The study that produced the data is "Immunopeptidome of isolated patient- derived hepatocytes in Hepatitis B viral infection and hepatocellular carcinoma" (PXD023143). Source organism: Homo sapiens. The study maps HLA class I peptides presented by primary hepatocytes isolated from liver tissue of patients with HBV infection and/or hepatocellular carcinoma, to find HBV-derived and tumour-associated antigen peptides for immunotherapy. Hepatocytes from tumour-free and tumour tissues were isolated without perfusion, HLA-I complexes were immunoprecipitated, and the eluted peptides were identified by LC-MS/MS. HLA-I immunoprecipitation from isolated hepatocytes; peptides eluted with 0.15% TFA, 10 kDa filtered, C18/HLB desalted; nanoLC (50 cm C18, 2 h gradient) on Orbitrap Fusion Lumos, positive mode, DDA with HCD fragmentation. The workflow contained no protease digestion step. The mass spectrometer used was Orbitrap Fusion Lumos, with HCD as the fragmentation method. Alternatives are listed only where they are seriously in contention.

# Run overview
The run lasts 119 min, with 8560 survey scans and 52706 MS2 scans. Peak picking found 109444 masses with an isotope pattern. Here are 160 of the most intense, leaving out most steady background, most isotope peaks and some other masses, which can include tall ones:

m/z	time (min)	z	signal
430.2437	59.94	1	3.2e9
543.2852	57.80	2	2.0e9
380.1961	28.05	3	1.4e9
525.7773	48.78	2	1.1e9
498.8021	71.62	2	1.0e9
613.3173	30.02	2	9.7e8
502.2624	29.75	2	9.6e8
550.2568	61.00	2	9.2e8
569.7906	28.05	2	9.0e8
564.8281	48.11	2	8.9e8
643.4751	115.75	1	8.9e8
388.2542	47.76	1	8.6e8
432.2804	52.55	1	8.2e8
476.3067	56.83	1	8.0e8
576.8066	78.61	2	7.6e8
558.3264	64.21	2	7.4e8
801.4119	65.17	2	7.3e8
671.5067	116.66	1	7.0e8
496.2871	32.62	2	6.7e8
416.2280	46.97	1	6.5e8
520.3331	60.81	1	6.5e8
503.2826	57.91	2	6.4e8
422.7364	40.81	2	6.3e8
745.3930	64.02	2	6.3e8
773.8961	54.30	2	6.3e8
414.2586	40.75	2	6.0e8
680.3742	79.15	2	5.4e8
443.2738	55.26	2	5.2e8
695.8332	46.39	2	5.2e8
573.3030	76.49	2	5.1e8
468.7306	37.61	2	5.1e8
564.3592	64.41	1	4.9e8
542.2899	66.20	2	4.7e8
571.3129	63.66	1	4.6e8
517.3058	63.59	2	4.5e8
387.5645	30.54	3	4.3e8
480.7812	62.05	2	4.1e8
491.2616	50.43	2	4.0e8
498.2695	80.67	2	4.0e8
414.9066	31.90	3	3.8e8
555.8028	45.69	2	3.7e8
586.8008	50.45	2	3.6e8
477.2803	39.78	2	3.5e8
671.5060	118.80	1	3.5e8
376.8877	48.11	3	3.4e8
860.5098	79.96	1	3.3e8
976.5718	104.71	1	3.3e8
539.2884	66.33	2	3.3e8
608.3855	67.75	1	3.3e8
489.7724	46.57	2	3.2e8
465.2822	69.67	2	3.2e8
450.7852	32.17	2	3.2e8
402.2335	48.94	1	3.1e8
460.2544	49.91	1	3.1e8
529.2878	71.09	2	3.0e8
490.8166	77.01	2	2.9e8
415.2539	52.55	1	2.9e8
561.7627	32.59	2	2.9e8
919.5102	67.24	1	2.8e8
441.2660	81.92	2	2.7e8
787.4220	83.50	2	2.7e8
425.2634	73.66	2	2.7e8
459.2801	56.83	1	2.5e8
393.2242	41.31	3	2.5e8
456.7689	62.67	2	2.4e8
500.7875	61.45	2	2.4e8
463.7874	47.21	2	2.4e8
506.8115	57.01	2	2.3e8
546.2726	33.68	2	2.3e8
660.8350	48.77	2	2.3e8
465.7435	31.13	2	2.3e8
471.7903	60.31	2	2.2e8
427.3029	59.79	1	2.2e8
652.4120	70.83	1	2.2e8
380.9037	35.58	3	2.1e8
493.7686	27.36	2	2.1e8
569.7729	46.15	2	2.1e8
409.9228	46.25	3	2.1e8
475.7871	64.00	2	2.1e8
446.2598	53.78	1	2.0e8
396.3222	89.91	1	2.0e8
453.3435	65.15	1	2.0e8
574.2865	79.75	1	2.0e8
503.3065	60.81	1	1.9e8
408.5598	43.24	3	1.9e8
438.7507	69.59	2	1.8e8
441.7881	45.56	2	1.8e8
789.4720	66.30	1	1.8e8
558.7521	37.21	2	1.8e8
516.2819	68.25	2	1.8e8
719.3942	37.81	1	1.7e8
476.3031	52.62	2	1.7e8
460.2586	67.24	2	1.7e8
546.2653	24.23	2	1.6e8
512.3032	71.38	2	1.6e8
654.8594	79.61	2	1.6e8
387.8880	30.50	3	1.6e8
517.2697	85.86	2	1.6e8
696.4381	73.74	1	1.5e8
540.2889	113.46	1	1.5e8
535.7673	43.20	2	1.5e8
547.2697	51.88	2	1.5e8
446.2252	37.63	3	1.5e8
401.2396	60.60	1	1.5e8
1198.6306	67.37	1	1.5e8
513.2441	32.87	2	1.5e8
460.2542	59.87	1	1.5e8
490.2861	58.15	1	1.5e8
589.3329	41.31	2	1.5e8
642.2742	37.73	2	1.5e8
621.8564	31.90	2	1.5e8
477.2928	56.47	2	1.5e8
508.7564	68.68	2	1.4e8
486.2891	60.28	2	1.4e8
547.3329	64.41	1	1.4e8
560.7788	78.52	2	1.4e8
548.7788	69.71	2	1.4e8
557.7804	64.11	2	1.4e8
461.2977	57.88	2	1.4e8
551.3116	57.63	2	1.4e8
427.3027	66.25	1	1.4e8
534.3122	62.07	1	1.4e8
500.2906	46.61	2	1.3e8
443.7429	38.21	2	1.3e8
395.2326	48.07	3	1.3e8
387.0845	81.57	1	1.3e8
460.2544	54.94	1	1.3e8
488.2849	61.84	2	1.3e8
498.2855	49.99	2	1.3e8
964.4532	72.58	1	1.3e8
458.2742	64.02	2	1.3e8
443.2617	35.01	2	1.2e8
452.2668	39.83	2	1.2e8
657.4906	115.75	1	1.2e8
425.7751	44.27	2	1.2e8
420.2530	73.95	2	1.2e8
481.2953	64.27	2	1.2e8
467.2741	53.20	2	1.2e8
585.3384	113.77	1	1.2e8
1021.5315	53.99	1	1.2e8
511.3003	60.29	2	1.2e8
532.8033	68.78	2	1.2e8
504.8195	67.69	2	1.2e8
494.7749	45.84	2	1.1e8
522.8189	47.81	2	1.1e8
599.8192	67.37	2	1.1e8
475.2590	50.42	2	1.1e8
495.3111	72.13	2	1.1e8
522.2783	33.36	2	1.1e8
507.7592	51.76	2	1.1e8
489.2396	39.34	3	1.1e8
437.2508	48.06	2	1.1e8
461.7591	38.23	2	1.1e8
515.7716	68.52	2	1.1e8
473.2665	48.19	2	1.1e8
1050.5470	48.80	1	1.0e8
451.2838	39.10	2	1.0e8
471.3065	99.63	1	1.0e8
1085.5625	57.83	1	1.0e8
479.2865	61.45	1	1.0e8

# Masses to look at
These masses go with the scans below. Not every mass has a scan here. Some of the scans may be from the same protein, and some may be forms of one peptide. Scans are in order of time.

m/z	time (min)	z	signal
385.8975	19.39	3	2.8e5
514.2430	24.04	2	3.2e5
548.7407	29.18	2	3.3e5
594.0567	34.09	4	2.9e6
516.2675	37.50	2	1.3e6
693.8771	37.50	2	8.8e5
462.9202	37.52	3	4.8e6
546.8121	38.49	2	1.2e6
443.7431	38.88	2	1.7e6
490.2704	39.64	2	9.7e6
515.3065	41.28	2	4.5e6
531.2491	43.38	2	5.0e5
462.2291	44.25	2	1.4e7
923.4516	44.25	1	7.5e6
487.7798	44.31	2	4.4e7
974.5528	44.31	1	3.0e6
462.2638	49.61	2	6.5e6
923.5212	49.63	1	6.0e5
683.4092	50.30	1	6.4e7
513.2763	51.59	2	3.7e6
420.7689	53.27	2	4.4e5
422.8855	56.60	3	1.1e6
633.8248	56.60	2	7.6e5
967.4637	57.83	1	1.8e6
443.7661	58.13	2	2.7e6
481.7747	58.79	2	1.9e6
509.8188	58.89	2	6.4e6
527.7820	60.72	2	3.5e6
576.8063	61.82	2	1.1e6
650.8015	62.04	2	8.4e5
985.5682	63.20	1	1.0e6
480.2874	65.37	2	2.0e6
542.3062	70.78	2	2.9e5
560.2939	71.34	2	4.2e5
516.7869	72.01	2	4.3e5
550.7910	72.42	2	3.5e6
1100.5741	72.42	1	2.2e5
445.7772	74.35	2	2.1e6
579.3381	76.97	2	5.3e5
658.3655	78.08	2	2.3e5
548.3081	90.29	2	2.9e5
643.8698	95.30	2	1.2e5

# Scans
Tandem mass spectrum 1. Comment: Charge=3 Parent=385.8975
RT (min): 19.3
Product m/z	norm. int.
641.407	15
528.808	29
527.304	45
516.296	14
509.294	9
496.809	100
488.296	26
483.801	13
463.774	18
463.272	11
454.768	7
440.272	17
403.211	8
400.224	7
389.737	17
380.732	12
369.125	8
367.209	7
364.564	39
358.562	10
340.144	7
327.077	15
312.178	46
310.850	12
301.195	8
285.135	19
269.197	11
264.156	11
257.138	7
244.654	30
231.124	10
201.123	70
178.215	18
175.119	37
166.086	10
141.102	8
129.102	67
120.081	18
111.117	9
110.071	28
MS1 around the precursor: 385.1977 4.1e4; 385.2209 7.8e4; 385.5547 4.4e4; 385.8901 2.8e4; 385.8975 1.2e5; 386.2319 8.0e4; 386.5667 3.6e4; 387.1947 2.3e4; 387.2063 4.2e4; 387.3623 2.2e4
Peak annotations: 110.07 = immonium H, 175.12 = y1, 264.16 = y4^2, 312.18 = y2, 364.56 = precursor-64^3, 403.21 = b3, 440.27 = y3, 496.81 = y8-64^2, 509.29 = y4-18, 516.30 = b4, 527.30 = y4, 528.81 = y8^2
Peptide call: VM(ox)RLLSKHR (prob. 99%)

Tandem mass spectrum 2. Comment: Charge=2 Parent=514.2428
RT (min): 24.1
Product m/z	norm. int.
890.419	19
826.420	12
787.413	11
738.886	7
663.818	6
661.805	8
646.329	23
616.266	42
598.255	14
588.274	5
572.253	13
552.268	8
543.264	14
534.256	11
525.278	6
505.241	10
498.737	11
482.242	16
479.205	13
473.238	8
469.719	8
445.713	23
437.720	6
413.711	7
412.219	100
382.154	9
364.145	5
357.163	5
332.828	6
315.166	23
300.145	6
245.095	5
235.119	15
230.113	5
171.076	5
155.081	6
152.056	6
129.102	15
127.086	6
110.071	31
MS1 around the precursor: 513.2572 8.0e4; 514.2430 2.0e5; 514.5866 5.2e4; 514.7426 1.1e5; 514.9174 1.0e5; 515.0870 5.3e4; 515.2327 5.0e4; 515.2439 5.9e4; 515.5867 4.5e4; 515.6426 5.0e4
Peak annotations: 110.07 = immonium H, 235.12 = b2, 245.10 = internal PM(ox), 315.17 = y3, 357.16 = b6^2, 364.15 = b3-18, 382.15 = b3, 412.22 = y4, 413.71 = y8-64^2, 445.71 = y8^2, 469.72 = b8^2, 479.21 = b4, 482.24 = precursor-64^2, 505.24 = precursor-18^2, 552.27 = b5-64, 588.27 = a5, 598.26 = b5-18, 616.27 = b5, 646.33 = y6, 826.42 = y8-64, 890.42 = y8
Peptide call: HPM(ox)PHPPQA (prob. 99%)

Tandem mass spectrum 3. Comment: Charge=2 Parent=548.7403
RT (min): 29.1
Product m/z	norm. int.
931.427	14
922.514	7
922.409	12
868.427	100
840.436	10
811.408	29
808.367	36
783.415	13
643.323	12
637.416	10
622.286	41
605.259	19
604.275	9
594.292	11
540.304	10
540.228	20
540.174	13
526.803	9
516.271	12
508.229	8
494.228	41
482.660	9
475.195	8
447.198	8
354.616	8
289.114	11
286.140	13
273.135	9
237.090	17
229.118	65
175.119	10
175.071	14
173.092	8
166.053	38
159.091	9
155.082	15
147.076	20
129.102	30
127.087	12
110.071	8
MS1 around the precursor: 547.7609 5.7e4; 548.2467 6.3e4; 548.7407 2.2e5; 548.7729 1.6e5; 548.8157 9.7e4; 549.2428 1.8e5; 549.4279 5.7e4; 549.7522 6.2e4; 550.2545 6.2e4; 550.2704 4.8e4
Peak annotations: 147.08 = a2, 159.09 = immonium W, 166.05 = y1, 173.09 = y2-64, 175.07 = b2, 237.09 = y2, 289.11 = b3, 447.20 = a4, 475.20 = b4, 494.23 = y4, 540.23 = precursor-17^2, 604.28 = y5-18, 605.26 = y5-17, 622.29 = y5, 808.37 = y6, 922.41 = y7, 931.43 = b8
Peptide call: SSNWQKEAM(ox) (prob. 99%)

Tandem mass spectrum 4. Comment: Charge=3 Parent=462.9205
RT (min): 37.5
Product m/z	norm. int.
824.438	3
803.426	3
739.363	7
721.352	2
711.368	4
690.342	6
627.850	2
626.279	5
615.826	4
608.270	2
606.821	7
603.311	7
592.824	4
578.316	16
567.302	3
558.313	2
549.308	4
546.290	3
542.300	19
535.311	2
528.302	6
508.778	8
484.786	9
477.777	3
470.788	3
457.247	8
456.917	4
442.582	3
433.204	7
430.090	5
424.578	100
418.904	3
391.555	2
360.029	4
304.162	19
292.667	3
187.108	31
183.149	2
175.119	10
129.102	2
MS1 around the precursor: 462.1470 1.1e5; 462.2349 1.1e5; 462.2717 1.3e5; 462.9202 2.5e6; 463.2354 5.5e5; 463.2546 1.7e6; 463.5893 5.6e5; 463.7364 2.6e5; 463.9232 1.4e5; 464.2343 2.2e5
Peak annotations: 175.12 = y1, 187.11 = a2, 292.67 = b5^2, 304.16 = y2, 391.56 = y10^3, 424.58 = y11^3, 433.20 = y3, 456.92 = precursor-18^3, 457.25 = precursor-17^3, 477.78 = b9^2, 508.78 = y9^2, 542.30 = b10^2, 546.29 = y4, 567.30 = b5-17, 578.32 = y10-17^2, 603.31 = y5, 606.82 = b11^2, 627.85 = y11-17^2, 690.34 = y6, 803.43 = y7, 824.44 = b8-17
Peptide call: DVRGRLSGIEER (prob. 99%)

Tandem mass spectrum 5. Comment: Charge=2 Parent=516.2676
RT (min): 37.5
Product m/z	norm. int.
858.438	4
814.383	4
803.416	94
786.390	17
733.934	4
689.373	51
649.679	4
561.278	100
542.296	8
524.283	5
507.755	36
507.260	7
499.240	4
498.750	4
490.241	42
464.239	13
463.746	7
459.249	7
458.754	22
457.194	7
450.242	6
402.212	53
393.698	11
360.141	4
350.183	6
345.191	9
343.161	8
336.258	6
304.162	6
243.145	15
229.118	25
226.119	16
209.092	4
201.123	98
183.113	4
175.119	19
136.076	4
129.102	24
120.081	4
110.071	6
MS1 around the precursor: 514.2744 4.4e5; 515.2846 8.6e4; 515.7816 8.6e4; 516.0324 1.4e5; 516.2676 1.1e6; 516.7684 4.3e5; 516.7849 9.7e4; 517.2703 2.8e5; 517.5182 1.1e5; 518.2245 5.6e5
Peak annotations: 175.12 = y1, 201.12 = a2, 229.12 = b2, 243.15 = internal NK, 304.16 = y2, 343.16 = b3, 345.19 = y5^2, 393.70 = y6-17^2, 402.21 = y6^2, 450.24 = y7-17^2, 458.75 = y7^2, 490.24 = y3, 507.26 = precursor-18^2, 507.76 = precursor-17^2, 524.28 = b5-18, 542.30 = b5, 561.28 = y4, 689.37 = y5, 786.39 = y6-17, 803.42 = y6
Peptide call: DINKAWER (prob. 99%)

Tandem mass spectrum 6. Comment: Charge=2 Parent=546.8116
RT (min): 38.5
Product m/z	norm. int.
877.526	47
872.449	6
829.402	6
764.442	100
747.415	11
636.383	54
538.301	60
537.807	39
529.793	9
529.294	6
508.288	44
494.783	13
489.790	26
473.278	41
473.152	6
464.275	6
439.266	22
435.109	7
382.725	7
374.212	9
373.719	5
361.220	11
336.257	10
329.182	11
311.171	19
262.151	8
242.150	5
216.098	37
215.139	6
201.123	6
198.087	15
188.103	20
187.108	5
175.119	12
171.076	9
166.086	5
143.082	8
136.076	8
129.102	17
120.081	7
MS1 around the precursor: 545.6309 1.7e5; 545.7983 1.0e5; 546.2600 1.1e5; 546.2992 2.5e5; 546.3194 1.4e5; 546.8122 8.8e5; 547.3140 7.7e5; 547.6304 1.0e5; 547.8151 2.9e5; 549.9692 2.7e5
Peak annotations: 120.08 = immonium F, 175.12 = y1, 187.11 = internal VS, 188.10 = a2, 198.09 = b2-18, 215.14 = internal TI, 216.10 = b2, 242.15 = internal IQ, 262.15 = y2, 311.17 = b3-18, 329.18 = b3, 361.22 = y3, 373.72 = y6-18^2, 374.21 = y6-17^2, 382.73 = y6^2, 439.27 = y7^2, 489.79 = y8^2, 508.29 = y4, 537.81 = precursor-18^2, 538.30 = precursor-17^2, 636.38 = y5, 747.42 = y6-17, 764.44 = y6, 877.53 = y7
Peptide call: NTIQKFVSR (prob. 99%)

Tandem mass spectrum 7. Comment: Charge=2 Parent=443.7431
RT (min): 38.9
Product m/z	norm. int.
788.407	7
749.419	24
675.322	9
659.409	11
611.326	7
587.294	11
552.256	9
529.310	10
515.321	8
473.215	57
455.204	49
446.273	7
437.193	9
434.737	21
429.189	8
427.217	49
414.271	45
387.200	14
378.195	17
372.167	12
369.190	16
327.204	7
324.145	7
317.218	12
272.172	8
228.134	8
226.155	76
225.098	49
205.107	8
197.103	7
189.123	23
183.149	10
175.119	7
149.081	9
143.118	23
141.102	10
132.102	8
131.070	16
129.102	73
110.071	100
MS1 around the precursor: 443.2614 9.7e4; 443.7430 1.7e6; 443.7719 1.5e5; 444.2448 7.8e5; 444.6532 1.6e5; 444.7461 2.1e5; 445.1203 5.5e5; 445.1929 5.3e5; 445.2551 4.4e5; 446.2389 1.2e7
Peak annotations: 110.07 = immonium H, 132.10 = y1, 189.12 = y2, 197.10 = a2, 225.10 = b2, 226.16 = internal PK, 317.22 = y3, 327.20 = internal TPK, 369.19 = b7-18^2, 372.17 = b3, 378.20 = b7^2, 414.27 = y4, 434.74 = precursor-18^2, 455.20 = b4-18, 473.22 = b4, 515.32 = y5, 552.26 = b5-18, 749.42 = y7
Peptide call: HSFTPKGI (prob. 99%)

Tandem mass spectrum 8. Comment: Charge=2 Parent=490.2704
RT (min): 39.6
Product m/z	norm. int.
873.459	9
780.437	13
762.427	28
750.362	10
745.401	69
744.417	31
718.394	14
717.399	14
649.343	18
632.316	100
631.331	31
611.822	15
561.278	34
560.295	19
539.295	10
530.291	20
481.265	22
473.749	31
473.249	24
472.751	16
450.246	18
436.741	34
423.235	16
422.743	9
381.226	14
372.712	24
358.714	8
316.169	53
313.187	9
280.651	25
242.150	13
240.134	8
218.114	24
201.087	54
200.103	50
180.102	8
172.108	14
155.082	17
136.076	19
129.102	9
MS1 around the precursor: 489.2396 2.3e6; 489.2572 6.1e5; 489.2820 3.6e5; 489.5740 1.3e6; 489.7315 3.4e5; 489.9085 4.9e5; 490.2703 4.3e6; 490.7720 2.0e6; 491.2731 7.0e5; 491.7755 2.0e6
Peak annotations: 172.11 = a2, 200.10 = b2, 201.09 = y2-17, 218.11 = y2, 242.15 = internal LQ, 280.65 = b5-18^2, 313.19 = b3, 316.17 = b6-18^2, 372.71 = b7-18^2, 423.24 = b4-18, 436.74 = b8-18^2, 450.25 = internal ALQH, 481.27 = precursor-18^2, 539.30 = y5, 560.30 = b5-18, 561.28 = b5-17, 631.33 = b6-18, 632.32 = b6-17, 649.34 = b6, 744.42 = b7-18, 745.40 = b7-17, 762.43 = b7, 780.44 = y7, 873.46 = b8-17
Peptide call: QALQHALQA (prob. 99%)

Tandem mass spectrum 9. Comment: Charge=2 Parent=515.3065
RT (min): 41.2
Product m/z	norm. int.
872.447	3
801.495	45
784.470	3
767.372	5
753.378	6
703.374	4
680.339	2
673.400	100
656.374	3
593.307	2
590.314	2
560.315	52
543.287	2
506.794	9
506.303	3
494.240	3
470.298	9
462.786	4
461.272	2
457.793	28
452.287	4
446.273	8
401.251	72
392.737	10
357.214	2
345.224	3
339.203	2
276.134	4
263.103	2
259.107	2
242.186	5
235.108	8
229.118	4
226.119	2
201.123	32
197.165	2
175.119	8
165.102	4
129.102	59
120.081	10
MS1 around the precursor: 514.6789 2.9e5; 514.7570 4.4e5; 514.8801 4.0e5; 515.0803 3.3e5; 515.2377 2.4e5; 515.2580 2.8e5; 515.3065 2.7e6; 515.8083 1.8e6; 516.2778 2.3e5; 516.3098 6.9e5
Peak annotations: 175.12 = y1, 201.12 = a2, 229.12 = b2, 242.19 = internal IK, 339.20 = b3-18, 345.22 = y3, 357.21 = b3, 392.74 = y7-17^2, 401.25 = y7^2, 446.27 = y4, 452.29 = b4-18, 457.79 = y8^2, 470.30 = b4, 506.30 = precursor-18^2, 506.79 = precursor-17^2, 543.29 = y5-17, 560.32 = y5, 656.37 = y6-17, 673.40 = y6, 784.47 = y7-17, 801.50 = y7
Peptide call: DIKLNTAVR (prob. 99%)

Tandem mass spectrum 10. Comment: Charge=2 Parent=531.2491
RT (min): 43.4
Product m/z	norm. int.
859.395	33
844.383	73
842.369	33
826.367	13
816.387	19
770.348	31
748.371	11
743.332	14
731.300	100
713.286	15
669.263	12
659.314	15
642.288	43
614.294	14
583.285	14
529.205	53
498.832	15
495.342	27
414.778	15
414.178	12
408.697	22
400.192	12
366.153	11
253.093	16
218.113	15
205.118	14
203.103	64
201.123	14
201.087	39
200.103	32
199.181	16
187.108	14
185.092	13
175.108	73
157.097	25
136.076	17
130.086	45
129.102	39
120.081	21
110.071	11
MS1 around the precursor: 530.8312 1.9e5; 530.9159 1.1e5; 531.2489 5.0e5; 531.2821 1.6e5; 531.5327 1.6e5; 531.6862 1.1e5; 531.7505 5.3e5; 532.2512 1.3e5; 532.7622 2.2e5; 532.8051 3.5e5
Peak annotations: 110.07 = immonium H, 120.08 = immonium F, 175.11 = a2, 185.09 = b2-18, 200.10 = y2-18, 201.09 = y2-17, 203.10 = b2, 218.11 = y2, 253.09 = internal HD, 366.15 = b6^2, 414.18 = internal FEH, 529.21 = internal FEHD, 583.29 = y5, 713.29 = b6-18, 731.30 = b6, 816.39 = a7, 826.37 = b7-18, 842.37 = y7-17, 844.38 = b7, 859.40 = y7
Peptide call: TTFEHDIQA (prob. 99%)

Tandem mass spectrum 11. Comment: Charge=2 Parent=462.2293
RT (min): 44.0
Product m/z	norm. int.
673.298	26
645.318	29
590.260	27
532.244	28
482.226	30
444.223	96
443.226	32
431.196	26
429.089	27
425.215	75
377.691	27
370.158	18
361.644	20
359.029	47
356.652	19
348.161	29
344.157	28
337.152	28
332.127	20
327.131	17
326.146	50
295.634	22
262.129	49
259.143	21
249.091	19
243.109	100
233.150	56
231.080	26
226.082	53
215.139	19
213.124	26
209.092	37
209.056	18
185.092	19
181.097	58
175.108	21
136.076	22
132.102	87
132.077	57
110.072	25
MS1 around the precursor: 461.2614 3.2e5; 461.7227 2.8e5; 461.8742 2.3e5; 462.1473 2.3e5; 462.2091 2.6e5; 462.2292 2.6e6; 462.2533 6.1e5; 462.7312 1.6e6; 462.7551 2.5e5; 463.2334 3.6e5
Peak annotations: 132.10 = y1, 215.14 = y2-18, 226.08 = b2-17, 233.15 = y2, 243.11 = b2, 326.15 = b3-18, 327.13 = b3-17, 344.16 = b3, 348.16 = internal TVM(ox), 425.22 = b4-18, 443.23 = b4, 590.26 = b5, 673.30 = b6-18
Peptide call: NQTVM(ox)TTI (prob. 99%)

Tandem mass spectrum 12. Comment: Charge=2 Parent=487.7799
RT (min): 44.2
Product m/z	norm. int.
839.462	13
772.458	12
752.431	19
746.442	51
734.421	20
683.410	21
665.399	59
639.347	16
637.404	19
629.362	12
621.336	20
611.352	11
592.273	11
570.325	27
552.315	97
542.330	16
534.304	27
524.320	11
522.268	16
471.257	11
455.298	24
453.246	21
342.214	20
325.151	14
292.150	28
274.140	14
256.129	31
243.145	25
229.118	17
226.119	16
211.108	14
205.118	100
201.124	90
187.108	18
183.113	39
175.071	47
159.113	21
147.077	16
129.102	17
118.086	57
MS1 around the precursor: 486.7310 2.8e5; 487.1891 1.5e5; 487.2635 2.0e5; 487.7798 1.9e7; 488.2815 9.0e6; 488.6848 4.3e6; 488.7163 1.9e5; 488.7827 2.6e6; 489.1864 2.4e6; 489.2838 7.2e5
Peak annotations: 118.09 = y1, 147.08 = internal SS-28, 175.07 = internal SS, 187.11 = y2-18, 201.12 = a2, 205.12 = y2, 211.11 = b2-18, 229.12 = b2, 243.15 = internal NK, 274.14 = y3-18, 292.15 = y3, 325.15 = b3-18, 342.21 = internal VNK, 453.25 = b4-18, 455.30 = internal NKVI, 471.26 = b4, 542.33 = a5, 552.32 = b5-18, 570.33 = b5, 665.40 = b6-18, 683.41 = b6, 746.44 = y7, 752.43 = b7-18, 839.46 = b8-18
Peptide call: EVNKVISSV (prob. 99%)

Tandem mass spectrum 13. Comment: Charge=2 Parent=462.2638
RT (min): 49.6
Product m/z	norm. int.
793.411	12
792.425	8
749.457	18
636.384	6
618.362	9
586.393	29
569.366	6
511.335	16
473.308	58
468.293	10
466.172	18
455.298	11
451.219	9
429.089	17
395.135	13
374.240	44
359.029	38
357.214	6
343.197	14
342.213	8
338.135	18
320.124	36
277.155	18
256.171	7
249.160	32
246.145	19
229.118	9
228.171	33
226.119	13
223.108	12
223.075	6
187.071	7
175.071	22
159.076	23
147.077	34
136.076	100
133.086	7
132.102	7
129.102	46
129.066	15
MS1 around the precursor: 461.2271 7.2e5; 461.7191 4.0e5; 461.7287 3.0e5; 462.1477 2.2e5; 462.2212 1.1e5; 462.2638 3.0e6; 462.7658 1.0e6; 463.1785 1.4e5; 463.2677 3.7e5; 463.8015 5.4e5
Peak annotations: 132.10 = y1, 136.08 = immonium Y, 147.08 = a2, 175.07 = b2, 228.17 = internal VK, 229.12 = y2-17, 246.15 = y2, 249.16 = internal YI-28, 277.16 = internal YI, 320.12 = b3-18, 338.14 = b3, 342.21 = internal VKN, 357.21 = y3-17, 374.24 = y3, 451.22 = b4, 455.30 = y4-18, 473.31 = y4, 569.37 = y5-17, 586.39 = y5, 749.46 = y6, 792.43 = b7
Peptide call: SSYIVKNI (prob. 99%)

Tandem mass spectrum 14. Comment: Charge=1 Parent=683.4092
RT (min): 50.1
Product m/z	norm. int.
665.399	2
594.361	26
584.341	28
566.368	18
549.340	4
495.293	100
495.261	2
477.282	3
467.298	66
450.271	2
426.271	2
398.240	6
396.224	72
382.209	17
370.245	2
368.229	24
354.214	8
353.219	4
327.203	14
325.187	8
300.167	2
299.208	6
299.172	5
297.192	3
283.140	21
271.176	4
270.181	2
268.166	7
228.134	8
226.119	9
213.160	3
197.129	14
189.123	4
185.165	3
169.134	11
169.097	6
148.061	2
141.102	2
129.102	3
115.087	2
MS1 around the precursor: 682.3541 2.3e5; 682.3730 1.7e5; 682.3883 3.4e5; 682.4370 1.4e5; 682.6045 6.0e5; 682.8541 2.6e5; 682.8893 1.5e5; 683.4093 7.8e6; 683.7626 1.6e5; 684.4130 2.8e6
Peak annotations: 141.10 = internal PA-28, 169.10 = internal PA, 169.13 = a2, 185.17 = internal LV-28, 189.12 = y2, 197.13 = b2, 213.16 = internal LV, 226.12 = internal PAG, 228.13 = internal GGL, 268.17 = b3, 270.18 = internal GLV, 283.14 = internal PAGG, 297.19 = a4, 299.17 = internal AGGL, 325.19 = b4, 327.20 = internal GGLV, 354.21 = a5, 382.21 = b5, 396.22 = internal PAGGL, 467.30 = a6, 477.28 = b6-18, 495.29 = b6, 566.37 = a7, 584.34 = y7, 594.36 = b7, 665.40 = precursor-18
Peptide call: VPAGGLVA (prob. 98%)

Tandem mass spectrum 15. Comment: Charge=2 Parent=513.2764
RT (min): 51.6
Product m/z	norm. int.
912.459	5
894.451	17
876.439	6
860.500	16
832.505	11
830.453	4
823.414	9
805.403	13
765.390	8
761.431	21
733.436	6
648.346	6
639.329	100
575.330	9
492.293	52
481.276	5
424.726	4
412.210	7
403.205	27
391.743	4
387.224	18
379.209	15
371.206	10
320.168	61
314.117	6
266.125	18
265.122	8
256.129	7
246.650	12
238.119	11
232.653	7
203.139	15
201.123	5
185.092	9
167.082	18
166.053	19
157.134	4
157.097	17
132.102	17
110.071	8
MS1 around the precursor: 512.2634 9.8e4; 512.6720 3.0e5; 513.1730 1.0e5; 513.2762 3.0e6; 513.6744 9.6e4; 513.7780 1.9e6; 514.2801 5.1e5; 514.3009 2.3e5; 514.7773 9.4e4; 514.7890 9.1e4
Peak annotations: 110.07 = immonium H, 132.10 = y1, 157.10 = internal PS-28, 167.08 = internal PS-18, 185.09 = internal PS, 203.14 = y2, 238.12 = internal PSA-18, 246.65 = b4^2, 256.13 = internal PSA, 266.13 = b2, 320.17 = b5^2, 379.21 = b3, 387.22 = y4, 403.21 = b7-18^2, 412.21 = b7^2, 481.28 = precursor-64^2, 492.29 = b4, 575.33 = b5-64, 639.33 = b5, 805.40 = b7-18, 823.41 = b7, 830.45 = b8-64, 876.44 = b8-18, 894.45 = b8
Peptide call: HQIIM(ox)PSAI (prob. 99%)

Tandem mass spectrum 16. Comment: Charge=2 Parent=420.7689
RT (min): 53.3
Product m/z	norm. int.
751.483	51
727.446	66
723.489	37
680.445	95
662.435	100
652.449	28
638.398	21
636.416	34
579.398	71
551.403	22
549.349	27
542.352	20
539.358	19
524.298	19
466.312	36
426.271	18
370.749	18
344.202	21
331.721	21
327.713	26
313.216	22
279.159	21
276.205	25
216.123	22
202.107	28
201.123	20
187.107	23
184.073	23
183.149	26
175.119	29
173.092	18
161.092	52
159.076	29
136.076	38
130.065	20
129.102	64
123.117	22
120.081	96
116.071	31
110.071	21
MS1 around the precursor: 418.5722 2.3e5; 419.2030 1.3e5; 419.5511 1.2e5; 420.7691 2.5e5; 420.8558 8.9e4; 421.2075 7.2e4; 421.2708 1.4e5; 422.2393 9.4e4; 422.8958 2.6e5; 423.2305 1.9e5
Peak annotations: 161.09 = y2, 183.15 = a2, 331.72 = b6-18^2, 466.31 = b4, 551.40 = a5, 579.40 = b5, 638.40 = internal PRVLTA, 652.45 = a6, 662.44 = b6-18, 680.45 = b6, 723.49 = a7, 727.45 = y7, 751.48 = b7
Peptide call: LPRVLTAA (prob. 90%)

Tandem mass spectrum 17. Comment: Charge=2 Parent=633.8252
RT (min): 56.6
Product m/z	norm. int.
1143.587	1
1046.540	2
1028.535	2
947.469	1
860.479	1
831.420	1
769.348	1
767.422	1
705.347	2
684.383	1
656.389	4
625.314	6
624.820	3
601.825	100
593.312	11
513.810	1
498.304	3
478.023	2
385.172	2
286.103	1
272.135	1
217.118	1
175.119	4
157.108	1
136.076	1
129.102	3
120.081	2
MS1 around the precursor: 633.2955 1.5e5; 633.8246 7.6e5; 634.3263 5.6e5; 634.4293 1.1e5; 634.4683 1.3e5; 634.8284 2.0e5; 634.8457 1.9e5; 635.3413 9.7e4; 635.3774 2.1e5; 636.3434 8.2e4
Peak annotations: 120.08 = immonium F, 157.11 = y1-18, 175.12 = y1, 272.14 = y2-17, 385.17 = y5^2, 498.30 = b4, 601.83 = precursor-64^2, 624.82 = precursor-18^2, 625.31 = precursor-17^2, 656.39 = a5, 684.38 = b5, 705.35 = y5-64, 767.42 = b6-64, 769.35 = y5, 831.42 = b6, 947.47 = y7-64, 1028.54 = b8-64, 1046.54 = y8-64
Peptide call: RVLEWM(ox)FNR (prob. 90%)

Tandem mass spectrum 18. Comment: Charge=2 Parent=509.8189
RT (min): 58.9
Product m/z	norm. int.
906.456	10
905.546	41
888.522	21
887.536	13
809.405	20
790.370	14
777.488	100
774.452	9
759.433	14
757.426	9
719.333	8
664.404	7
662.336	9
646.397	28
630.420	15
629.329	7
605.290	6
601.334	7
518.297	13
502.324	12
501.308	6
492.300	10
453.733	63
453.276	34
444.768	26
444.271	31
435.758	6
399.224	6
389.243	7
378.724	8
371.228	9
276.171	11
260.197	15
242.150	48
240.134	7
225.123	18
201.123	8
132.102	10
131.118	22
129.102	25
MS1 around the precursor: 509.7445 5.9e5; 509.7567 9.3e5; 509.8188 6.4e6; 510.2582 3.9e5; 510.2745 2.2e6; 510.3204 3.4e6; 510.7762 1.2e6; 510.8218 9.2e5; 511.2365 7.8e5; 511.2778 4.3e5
Peak annotations: 132.10 = y1, 225.12 = b2-17, 242.15 = b2, 260.20 = y2, 276.17 = internal FK, 371.23 = y3-18, 389.24 = y3, 435.76 = b7-17^2, 444.27 = b7^2, 444.77 = y7-17^2, 453.28 = y7^2, 501.31 = precursor-17^2, 502.32 = y4, 518.30 = internal FKLE, 630.42 = y5, 759.43 = b6, 777.49 = y6, 887.54 = b7, 888.52 = y7-17, 905.55 = y7
Peptide call: IQFKLEKI (prob. 99%)
Probably co-isolated: LPFDKISEA (2+), giving 601.33 = b5, 662.34 = y6, 809.41 = y7, 906.46 = y8

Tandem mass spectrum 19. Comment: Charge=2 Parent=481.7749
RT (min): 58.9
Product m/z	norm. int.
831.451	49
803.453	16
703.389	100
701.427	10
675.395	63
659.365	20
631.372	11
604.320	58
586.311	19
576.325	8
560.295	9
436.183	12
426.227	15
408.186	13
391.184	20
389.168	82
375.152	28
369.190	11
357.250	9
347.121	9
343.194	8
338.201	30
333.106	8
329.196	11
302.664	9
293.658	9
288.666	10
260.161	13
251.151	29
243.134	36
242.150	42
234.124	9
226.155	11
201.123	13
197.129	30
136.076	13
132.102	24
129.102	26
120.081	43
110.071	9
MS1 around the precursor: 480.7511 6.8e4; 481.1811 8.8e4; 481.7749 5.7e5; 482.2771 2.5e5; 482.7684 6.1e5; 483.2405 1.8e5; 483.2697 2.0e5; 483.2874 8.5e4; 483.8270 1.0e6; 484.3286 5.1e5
Peak annotations: 120.08 = immonium F, 132.10 = y1, 242.15 = y2-18, 243.13 = y2-17, 260.16 = y2, 293.66 = b5-18^2, 302.66 = b5^2, 343.19 = b6-18^2, 576.33 = a5, 586.31 = b5-18, 604.32 = b5, 675.40 = a6, 703.39 = b6, 803.45 = a7, 831.45 = b7
Peptide call: AQRFTVQI (prob. 90%)

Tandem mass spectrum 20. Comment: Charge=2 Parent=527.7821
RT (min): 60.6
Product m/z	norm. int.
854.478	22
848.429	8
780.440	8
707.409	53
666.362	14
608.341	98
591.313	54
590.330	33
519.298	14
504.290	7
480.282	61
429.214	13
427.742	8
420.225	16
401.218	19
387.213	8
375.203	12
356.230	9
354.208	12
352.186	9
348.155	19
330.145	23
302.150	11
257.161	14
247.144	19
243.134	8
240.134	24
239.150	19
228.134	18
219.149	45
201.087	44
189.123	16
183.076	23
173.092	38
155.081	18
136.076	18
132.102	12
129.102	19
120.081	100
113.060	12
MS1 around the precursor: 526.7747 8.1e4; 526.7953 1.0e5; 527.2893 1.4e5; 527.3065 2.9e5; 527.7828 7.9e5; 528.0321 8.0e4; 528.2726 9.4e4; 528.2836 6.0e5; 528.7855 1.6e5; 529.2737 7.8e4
Peak annotations: 120.08 = immonium F, 132.10 = y1, 136.08 = immonium Y, 173.09 = a2, 183.08 = b2-18, 189.12 = y2, 201.09 = b2, 219.15 = internal FV-28, 228.13 = internal VQ, 247.14 = internal FV, 257.16 = internal QK, 330.15 = b3-18, 348.16 = b3, 352.19 = y3, 354.21 = y6^2, 356.23 = internal VQK, 375.20 = internal FVQ, 420.23 = internal QKY, 427.74 = y7^2, 429.21 = b4-18, 480.28 = y4, 591.31 = y5-17, 608.34 = y5, 707.41 = y6, 848.43 = b7-18, 854.48 = y7
Peptide call: EAFVQKYGL (prob. 99%)

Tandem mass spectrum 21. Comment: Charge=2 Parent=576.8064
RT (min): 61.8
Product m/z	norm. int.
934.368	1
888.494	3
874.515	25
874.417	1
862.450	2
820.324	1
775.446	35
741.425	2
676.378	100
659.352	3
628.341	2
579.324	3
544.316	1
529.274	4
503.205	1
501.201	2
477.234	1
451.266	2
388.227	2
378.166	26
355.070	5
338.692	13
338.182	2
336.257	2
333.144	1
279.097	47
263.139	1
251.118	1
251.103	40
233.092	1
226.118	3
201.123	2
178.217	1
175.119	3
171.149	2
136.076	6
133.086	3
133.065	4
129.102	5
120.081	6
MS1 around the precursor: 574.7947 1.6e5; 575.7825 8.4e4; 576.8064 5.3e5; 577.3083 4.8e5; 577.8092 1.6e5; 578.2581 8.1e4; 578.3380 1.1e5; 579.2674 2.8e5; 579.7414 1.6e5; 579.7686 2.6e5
Peak annotations: 136.08 = immonium Y, 175.12 = y1, 226.12 = internal PQ, 251.10 = a2, 263.14 = internal YV, 279.10 = b2, 338.18 = y2, 338.69 = y5^2, 378.17 = b3, 388.23 = y6^2, 451.27 = y3, 477.23 = b4, 579.32 = y4, 659.35 = y5-17, 676.38 = y5, 775.45 = y6, 874.52 = y7
Peptide call: DYVVPQIYR (prob. 99%)

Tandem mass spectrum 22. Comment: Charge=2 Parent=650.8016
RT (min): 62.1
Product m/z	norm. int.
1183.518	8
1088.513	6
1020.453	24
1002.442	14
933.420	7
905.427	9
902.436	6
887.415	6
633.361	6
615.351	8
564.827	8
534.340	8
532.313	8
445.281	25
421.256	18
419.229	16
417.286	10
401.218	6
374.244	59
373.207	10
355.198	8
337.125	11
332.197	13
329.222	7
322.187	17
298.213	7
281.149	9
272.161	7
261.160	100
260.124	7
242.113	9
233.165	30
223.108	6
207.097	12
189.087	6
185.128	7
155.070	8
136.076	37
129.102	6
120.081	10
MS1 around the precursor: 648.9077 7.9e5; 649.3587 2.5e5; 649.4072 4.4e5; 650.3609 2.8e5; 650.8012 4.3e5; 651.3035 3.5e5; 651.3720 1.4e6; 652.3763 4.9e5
Peak annotations: 136.08 = immonium Y, 281.15 = y2, 902.44 = y8, 905.43 = a8, 933.42 = b8, 1002.44 = b9-18, 1020.45 = b9, 1088.51 = y9, 1183.52 = b10
Peptide call: DPWARGSYSYV (prob. 99%)

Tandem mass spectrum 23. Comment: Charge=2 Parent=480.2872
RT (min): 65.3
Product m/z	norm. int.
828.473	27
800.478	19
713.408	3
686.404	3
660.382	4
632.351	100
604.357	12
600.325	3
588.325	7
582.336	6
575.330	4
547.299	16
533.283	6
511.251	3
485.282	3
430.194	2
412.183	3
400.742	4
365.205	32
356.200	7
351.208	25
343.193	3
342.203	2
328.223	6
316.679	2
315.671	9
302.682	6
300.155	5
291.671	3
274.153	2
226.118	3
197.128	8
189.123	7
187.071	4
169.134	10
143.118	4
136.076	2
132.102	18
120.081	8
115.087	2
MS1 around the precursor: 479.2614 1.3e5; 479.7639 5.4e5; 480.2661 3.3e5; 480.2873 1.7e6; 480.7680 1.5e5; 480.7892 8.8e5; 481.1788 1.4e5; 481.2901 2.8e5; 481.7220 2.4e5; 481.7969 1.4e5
Peak annotations: 120.08 = immonium F, 132.10 = y1, 143.12 = a2, 169.13 = internal PV-28, 197.13 = internal PV, 316.68 = b6^2, 328.22 = y3, 356.20 = b7-18^2, 365.21 = b7^2, 485.28 = b5, 604.36 = a6, 632.35 = b6, 800.48 = a8, 828.47 = b8
Peptide call: VARGTFPVL (prob. 98%)

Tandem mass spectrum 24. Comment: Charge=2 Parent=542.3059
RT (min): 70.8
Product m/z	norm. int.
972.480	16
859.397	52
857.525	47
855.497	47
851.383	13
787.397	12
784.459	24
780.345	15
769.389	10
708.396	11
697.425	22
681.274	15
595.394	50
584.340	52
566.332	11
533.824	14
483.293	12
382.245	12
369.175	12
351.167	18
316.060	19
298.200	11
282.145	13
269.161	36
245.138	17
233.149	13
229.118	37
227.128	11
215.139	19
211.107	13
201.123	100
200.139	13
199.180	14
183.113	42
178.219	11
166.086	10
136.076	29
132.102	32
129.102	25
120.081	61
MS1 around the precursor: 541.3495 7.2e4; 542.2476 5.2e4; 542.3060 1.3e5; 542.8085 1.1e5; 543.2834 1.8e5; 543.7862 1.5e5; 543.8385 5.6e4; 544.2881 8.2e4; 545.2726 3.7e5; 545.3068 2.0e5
Peak annotations: 132.10 = y1, 201.12 = a2, 211.11 = b2-18, 215.14 = internal LT, 229.12 = b2, 269.16 = y2, 282.15 = b3-18, 369.18 = b4-18, 382.25 = y3, 483.29 = y4, 566.33 = y5-18, 584.34 = y5, 697.43 = y6, 784.46 = y7, 855.50 = y8
Peptide call: EVASLTTLHI (prob. 99%)

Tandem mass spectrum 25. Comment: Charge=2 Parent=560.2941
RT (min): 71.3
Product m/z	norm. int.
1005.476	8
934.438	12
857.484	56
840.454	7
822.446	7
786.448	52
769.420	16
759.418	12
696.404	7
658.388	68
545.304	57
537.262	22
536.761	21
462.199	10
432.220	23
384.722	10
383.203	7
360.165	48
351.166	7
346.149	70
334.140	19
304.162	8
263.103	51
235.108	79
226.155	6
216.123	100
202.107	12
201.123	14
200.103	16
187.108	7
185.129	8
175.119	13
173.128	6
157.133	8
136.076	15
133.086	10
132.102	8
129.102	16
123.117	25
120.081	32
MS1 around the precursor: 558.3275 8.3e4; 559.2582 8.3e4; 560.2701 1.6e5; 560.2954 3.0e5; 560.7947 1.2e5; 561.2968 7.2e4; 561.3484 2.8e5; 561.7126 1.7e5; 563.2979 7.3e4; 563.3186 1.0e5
Peak annotations: 120.08 = immonium F, 175.12 = y1, 200.10 = internal AQ, 235.11 = a2, 263.10 = b2, 304.16 = y2, 334.14 = b3, 384.72 = y6-18^2, 432.22 = y3, 462.20 = b4, 545.30 = y4, 658.39 = y5, 769.42 = y6-17, 786.45 = y6, 840.45 = y7-17, 857.48 = y7
Peptide call: DFAQLLQER (prob. 99%)

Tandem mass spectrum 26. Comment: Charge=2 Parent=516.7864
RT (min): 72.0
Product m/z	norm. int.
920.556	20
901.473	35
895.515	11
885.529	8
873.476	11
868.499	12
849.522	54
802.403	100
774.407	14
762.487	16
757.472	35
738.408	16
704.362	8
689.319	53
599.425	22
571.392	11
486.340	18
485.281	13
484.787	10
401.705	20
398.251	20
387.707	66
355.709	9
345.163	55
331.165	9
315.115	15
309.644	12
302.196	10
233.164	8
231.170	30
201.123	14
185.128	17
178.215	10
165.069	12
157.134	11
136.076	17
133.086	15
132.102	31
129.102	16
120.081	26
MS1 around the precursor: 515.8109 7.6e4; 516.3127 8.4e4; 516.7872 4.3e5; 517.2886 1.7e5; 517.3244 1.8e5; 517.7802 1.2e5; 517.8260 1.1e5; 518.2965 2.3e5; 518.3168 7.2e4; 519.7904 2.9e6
Peak annotations: 132.10 = y1, 157.13 = internal AL-28, 185.13 = internal AL, 231.17 = y2, 309.64 = b4^2, 345.16 = b5^2, 401.71 = b6^2, 484.79 = precursor-64^2, 571.39 = y5, 689.32 = b5, 738.41 = b6-64, 757.47 = y6, 774.41 = a6, 802.40 = b6, 868.50 = y7-17, 873.48 = a7, 885.53 = y7, 901.47 = b7
Peptide call: M(ox)QWRALVL (prob. 99%)

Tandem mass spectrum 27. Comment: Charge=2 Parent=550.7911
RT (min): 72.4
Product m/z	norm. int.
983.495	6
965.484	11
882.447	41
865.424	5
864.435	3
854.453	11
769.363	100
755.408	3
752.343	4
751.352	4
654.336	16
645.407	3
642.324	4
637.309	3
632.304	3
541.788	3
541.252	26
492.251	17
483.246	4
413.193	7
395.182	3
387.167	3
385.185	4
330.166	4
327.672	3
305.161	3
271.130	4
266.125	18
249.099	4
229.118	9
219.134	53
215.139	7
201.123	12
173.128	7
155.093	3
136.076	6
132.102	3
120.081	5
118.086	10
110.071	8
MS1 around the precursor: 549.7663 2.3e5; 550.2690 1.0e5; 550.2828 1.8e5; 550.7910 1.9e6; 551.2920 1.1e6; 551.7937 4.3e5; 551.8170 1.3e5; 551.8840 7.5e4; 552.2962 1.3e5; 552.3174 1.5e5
Peak annotations: 110.07 = immonium H, 118.09 = y1, 120.08 = immonium F, 201.12 = y2-18, 215.14 = internal IT, 219.13 = y2, 229.12 = internal LD, 249.10 = b2-17, 266.13 = b2, 271.13 = b4^2, 327.67 = b5^2, 330.17 = internal DIT, 385.19 = b6^2, 395.18 = b3-18, 413.19 = b3, 483.25 = b8-18^2, 492.25 = b8^2, 541.25 = b4, 541.79 = precursor-18^2, 637.31 = b5-17, 654.34 = b5, 751.35 = b6-18, 752.34 = b6-17, 769.36 = b6, 854.45 = a7, 864.44 = b7-18, 865.42 = b7-17, 882.45 = b7, 965.48 = b8-18, 983.50 = b8
Peptide call: HQFQLDITV (prob. 99%)

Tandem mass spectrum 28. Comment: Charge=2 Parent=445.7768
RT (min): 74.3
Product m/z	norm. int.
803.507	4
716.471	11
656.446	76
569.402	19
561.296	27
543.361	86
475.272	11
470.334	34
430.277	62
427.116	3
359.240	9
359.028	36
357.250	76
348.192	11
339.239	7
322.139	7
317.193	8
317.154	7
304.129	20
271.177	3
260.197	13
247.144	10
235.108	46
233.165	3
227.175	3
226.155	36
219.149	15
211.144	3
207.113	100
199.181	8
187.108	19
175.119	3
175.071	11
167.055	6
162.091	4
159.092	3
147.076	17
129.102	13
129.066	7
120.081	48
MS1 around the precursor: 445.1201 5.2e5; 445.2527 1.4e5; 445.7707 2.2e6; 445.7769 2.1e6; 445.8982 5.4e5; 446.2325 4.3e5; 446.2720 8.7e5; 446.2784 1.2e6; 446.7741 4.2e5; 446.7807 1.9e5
Peak annotations: 120.08 = immonium F, 199.18 = internal LL-28, 207.11 = a2, 227.18 = internal LL, 235.11 = b2, 271.18 = y2-17, 348.19 = b3, 359.24 = y3, 430.28 = y4, 543.36 = y5, 656.45 = y6, 803.51 = y7
Peptide call: SFLLAARI (prob. 50%); or YAILAARI (prob. 45%)
Different peptides fit this precursor.

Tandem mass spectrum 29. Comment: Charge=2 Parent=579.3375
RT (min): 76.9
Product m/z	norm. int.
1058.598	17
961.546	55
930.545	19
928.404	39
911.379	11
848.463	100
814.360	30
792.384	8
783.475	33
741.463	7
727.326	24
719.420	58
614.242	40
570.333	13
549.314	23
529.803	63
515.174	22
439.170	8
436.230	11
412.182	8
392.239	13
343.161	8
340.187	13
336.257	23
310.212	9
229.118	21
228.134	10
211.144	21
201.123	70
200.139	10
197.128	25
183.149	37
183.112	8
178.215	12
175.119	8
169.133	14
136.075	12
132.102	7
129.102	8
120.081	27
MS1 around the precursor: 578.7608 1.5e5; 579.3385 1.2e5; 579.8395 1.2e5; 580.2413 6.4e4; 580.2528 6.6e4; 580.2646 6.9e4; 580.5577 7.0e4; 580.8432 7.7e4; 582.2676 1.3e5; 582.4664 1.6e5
Peak annotations: 120.08 = immonium F, 169.13 = a2, 175.12 = y1, 183.15 = internal PI-28, 197.13 = b2, 211.14 = internal PI, 310.21 = b3, 340.19 = internal PIE, 436.23 = y4, 529.80 = y10^2, 549.31 = y5, 570.33 = precursor-18^2, 719.42 = y7, 848.46 = y8, 961.55 = y9, 1058.60 = y10
Peptide call: VPIEGIIFGGR (prob. 98%)

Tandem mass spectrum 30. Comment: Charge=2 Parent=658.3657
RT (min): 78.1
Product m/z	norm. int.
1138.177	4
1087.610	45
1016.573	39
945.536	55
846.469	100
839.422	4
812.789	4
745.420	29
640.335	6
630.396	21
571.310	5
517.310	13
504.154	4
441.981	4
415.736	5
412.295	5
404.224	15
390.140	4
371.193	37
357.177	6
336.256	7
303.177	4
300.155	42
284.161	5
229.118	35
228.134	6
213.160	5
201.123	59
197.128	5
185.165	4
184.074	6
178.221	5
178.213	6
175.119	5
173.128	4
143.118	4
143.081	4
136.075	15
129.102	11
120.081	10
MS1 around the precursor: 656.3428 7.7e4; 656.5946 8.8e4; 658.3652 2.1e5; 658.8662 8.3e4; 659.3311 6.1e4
Peak annotations: 143.08 = internal AA, 175.12 = y1, 201.12 = a2, 229.12 = b2, 300.16 = b3, 303.18 = y2, 371.19 = b4, 404.22 = y3, 517.31 = y4, 571.31 = b6, 630.40 = y5, 745.42 = y6, 846.47 = y7, 945.54 = y8, 1016.57 = y9, 1087.61 = y10
Peptide call: DIAAVTDILTQR (prob. 99%)

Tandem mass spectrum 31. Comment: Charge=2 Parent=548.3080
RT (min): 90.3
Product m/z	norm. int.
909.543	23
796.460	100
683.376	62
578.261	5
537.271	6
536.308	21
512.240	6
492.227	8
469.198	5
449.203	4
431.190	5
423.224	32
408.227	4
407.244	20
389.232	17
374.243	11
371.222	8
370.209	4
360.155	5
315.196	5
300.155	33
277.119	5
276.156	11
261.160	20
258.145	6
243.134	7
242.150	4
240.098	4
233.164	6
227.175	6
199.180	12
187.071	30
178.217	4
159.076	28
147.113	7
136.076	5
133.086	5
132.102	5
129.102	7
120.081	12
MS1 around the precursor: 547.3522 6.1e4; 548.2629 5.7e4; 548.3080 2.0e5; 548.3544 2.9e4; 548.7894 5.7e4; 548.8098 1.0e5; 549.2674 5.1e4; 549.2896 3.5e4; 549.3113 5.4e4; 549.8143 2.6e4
Peak annotations: 120.08 = immonium F, 129.10 = y1-18, 147.11 = y1, 159.08 = a2, 187.07 = b2, 199.18 = internal IL-28, 227.18 = internal IL, 233.16 = internal LF-28, 258.15 = y2-18, 261.16 = internal LF, 276.16 = y2, 277.12 = internal FE, 300.16 = b3, 374.24 = internal ILF, 408.23 = internal FIF, 423.22 = y3, 536.31 = y4, 537.27 = internal FIFE, 683.38 = y5, 796.46 = y6, 909.54 = y7
Peptide call: DAILFIFEK (prob. 99%)

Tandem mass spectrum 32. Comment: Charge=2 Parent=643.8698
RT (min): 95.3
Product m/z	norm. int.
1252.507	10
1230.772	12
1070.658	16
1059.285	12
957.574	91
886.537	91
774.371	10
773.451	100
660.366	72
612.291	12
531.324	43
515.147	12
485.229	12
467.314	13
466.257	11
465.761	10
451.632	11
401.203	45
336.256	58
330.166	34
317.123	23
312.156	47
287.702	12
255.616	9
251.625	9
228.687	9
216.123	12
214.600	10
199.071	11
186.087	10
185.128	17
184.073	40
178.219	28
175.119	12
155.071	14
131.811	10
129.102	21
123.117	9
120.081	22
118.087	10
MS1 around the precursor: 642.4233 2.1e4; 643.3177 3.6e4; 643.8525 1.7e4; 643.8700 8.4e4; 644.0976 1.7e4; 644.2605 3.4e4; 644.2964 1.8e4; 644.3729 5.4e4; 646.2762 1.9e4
Peak annotations: 175.12 = y1, 185.13 = internal LA, 199.07 = b2-18, 312.16 = b3-18, 330.17 = b3, 401.20 = b4, 531.32 = y5, 660.37 = y6, 773.45 = y7, 886.54 = y8, 957.57 = y9, 1070.66 = y10
Peptide call: DTLALLEGLVSR (prob. 99%)

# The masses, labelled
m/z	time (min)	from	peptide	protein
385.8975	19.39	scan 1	VM(ox)RLLSKHR	SPTBN1
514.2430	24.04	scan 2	HPM(ox)PHPPQA	CBLL1
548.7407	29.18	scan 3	SSNWQKEAM(ox)	SUN2
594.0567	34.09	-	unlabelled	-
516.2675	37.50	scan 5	DINKAWER	SPTBN1 (or a close relative)
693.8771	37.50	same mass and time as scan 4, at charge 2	DVRGRLSGIEER	SPTBN1
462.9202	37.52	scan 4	DVRGRLSGIEER	SPTBN1
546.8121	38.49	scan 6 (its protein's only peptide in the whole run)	NTIQKFVSR	MAP3K1 (rests on one peptide)
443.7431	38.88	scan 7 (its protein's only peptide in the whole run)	HSFTPKGI	MS4A7 (rests on one peptide)
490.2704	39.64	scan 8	QALQHALQA	UBL7
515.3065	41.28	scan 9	DIKLNTAVR	KDM1A
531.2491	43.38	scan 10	TTFEHDIQA	SPTBN1
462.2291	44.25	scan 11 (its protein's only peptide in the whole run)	NQTVM(ox)TTI	NABP1 (rests on one peptide)
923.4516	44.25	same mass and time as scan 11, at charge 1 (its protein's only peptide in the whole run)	NQTVM(ox)TTI	NABP1 (rests on one peptide)
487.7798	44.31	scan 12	EVNKVISSV	USP9X
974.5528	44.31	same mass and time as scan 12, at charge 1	EVNKVISSV	USP9X
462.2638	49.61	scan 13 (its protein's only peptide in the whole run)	SSYIVKNI	WDR70 (rests on one peptide)
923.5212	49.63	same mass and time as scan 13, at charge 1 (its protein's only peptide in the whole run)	SSYIVKNI	WDR70 (rests on one peptide)
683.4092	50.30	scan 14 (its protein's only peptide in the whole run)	VPAGGLVA	IFI6 (rests on one peptide)
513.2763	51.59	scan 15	HQIIM(ox)PSAI	USP9X
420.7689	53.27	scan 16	LPRVLTAA	DECR2
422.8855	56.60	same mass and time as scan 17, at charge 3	RVLEWM(ox)FNR	PCK1
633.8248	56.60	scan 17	RVLEWM(ox)FNR	PCK1
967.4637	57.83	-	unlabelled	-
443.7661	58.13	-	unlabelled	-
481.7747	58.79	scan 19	AQRFTVQI	VPS13D
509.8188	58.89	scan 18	IQFKLEKI	VPS13D
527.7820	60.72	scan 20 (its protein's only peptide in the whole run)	EAFVQKYGL	SCP2 (rests on one peptide)
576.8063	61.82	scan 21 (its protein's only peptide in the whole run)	DYVVPQIYR	PIGO (rests on one peptide)
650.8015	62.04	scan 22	DPWARGSYSYV	KDM1A
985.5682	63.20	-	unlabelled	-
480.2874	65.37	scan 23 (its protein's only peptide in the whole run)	VARGTFPVL	CDKN1C (rests on one peptide)
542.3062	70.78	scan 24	EVASLTTLHI	RALGAPA1
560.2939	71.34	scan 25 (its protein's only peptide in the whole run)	DFAQLLQER	LZTS2 (rests on one peptide)
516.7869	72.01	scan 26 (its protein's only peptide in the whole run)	M(ox)QWRALVL	EDEM1 (rests on one peptide)
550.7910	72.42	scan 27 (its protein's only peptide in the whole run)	HQFQLDITV	NDUFA6 (rests on one peptide)
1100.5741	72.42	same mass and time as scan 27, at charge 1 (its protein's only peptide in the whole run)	HQFQLDITV	NDUFA6 (rests on one peptide)
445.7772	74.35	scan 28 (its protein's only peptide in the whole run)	SFLLAARI (uncertain)	CCNG2, if the peptide is right (rests on one peptide)
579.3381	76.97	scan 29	VPIEGIIFGGR	PCK1
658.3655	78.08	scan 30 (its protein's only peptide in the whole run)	DIAAVTDILTQR	RTKN (rests on one peptide)
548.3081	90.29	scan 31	DAILFIFEK	RALGAPA1
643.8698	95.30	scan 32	DTLALLEGLVSR	SUN2

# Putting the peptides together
- Scans 1, 4, 5 and 10: 4 peptides of Spectrin beta chain, non-erythrocytic 1 (SPTBN1, Q01082). These scans cover residues 391-398, 673-681, 819-830 and 1847-1855 of its 2364 residues. 1 of the peptides could also come from a close relative.
- Scans 3 and 32: 2 peptides of SUN domain-containing protein 2 (SUN2, Q9UH99). These scans cover residues 295-303 and 327-338 of its 717 residues.
- Scans 9 and 22: 2 peptides of Lysine-specific histone demethylase 1A (KDM1A, O60341). These scans cover residues 583-591 and 754-764 of its 852 residues.
- Scans 12 and 15: 2 peptides of Ubiquitin carboxyl-terminal hydrolase 9X (USP9X, Q93008). These scans cover residues 357-365 and 1979-1987 of its 2554 residues.
- Scans 17 and 29: 2 peptides of Phosphoenolpyruvate carboxykinase, cytosolic [GTP] (PCK1, P35558). These scans cover residues 426-436 and 535-543 of its 622 residues.
- Scans 18 and 19: 2 peptides of Intermembrane lipid transfer protein VPS13D (VPS13D, Q5THJ4). These scans cover residues 1493-1500 and 3934-3941 of its 4388 residues.
- Scans 24 and 31: 2 peptides of Ral GTPase-activating protein subunit alpha-1 (RALGAPA1, Q6GYQ0). These scans cover residues 82-90 and 955-964 of its 2036 residues.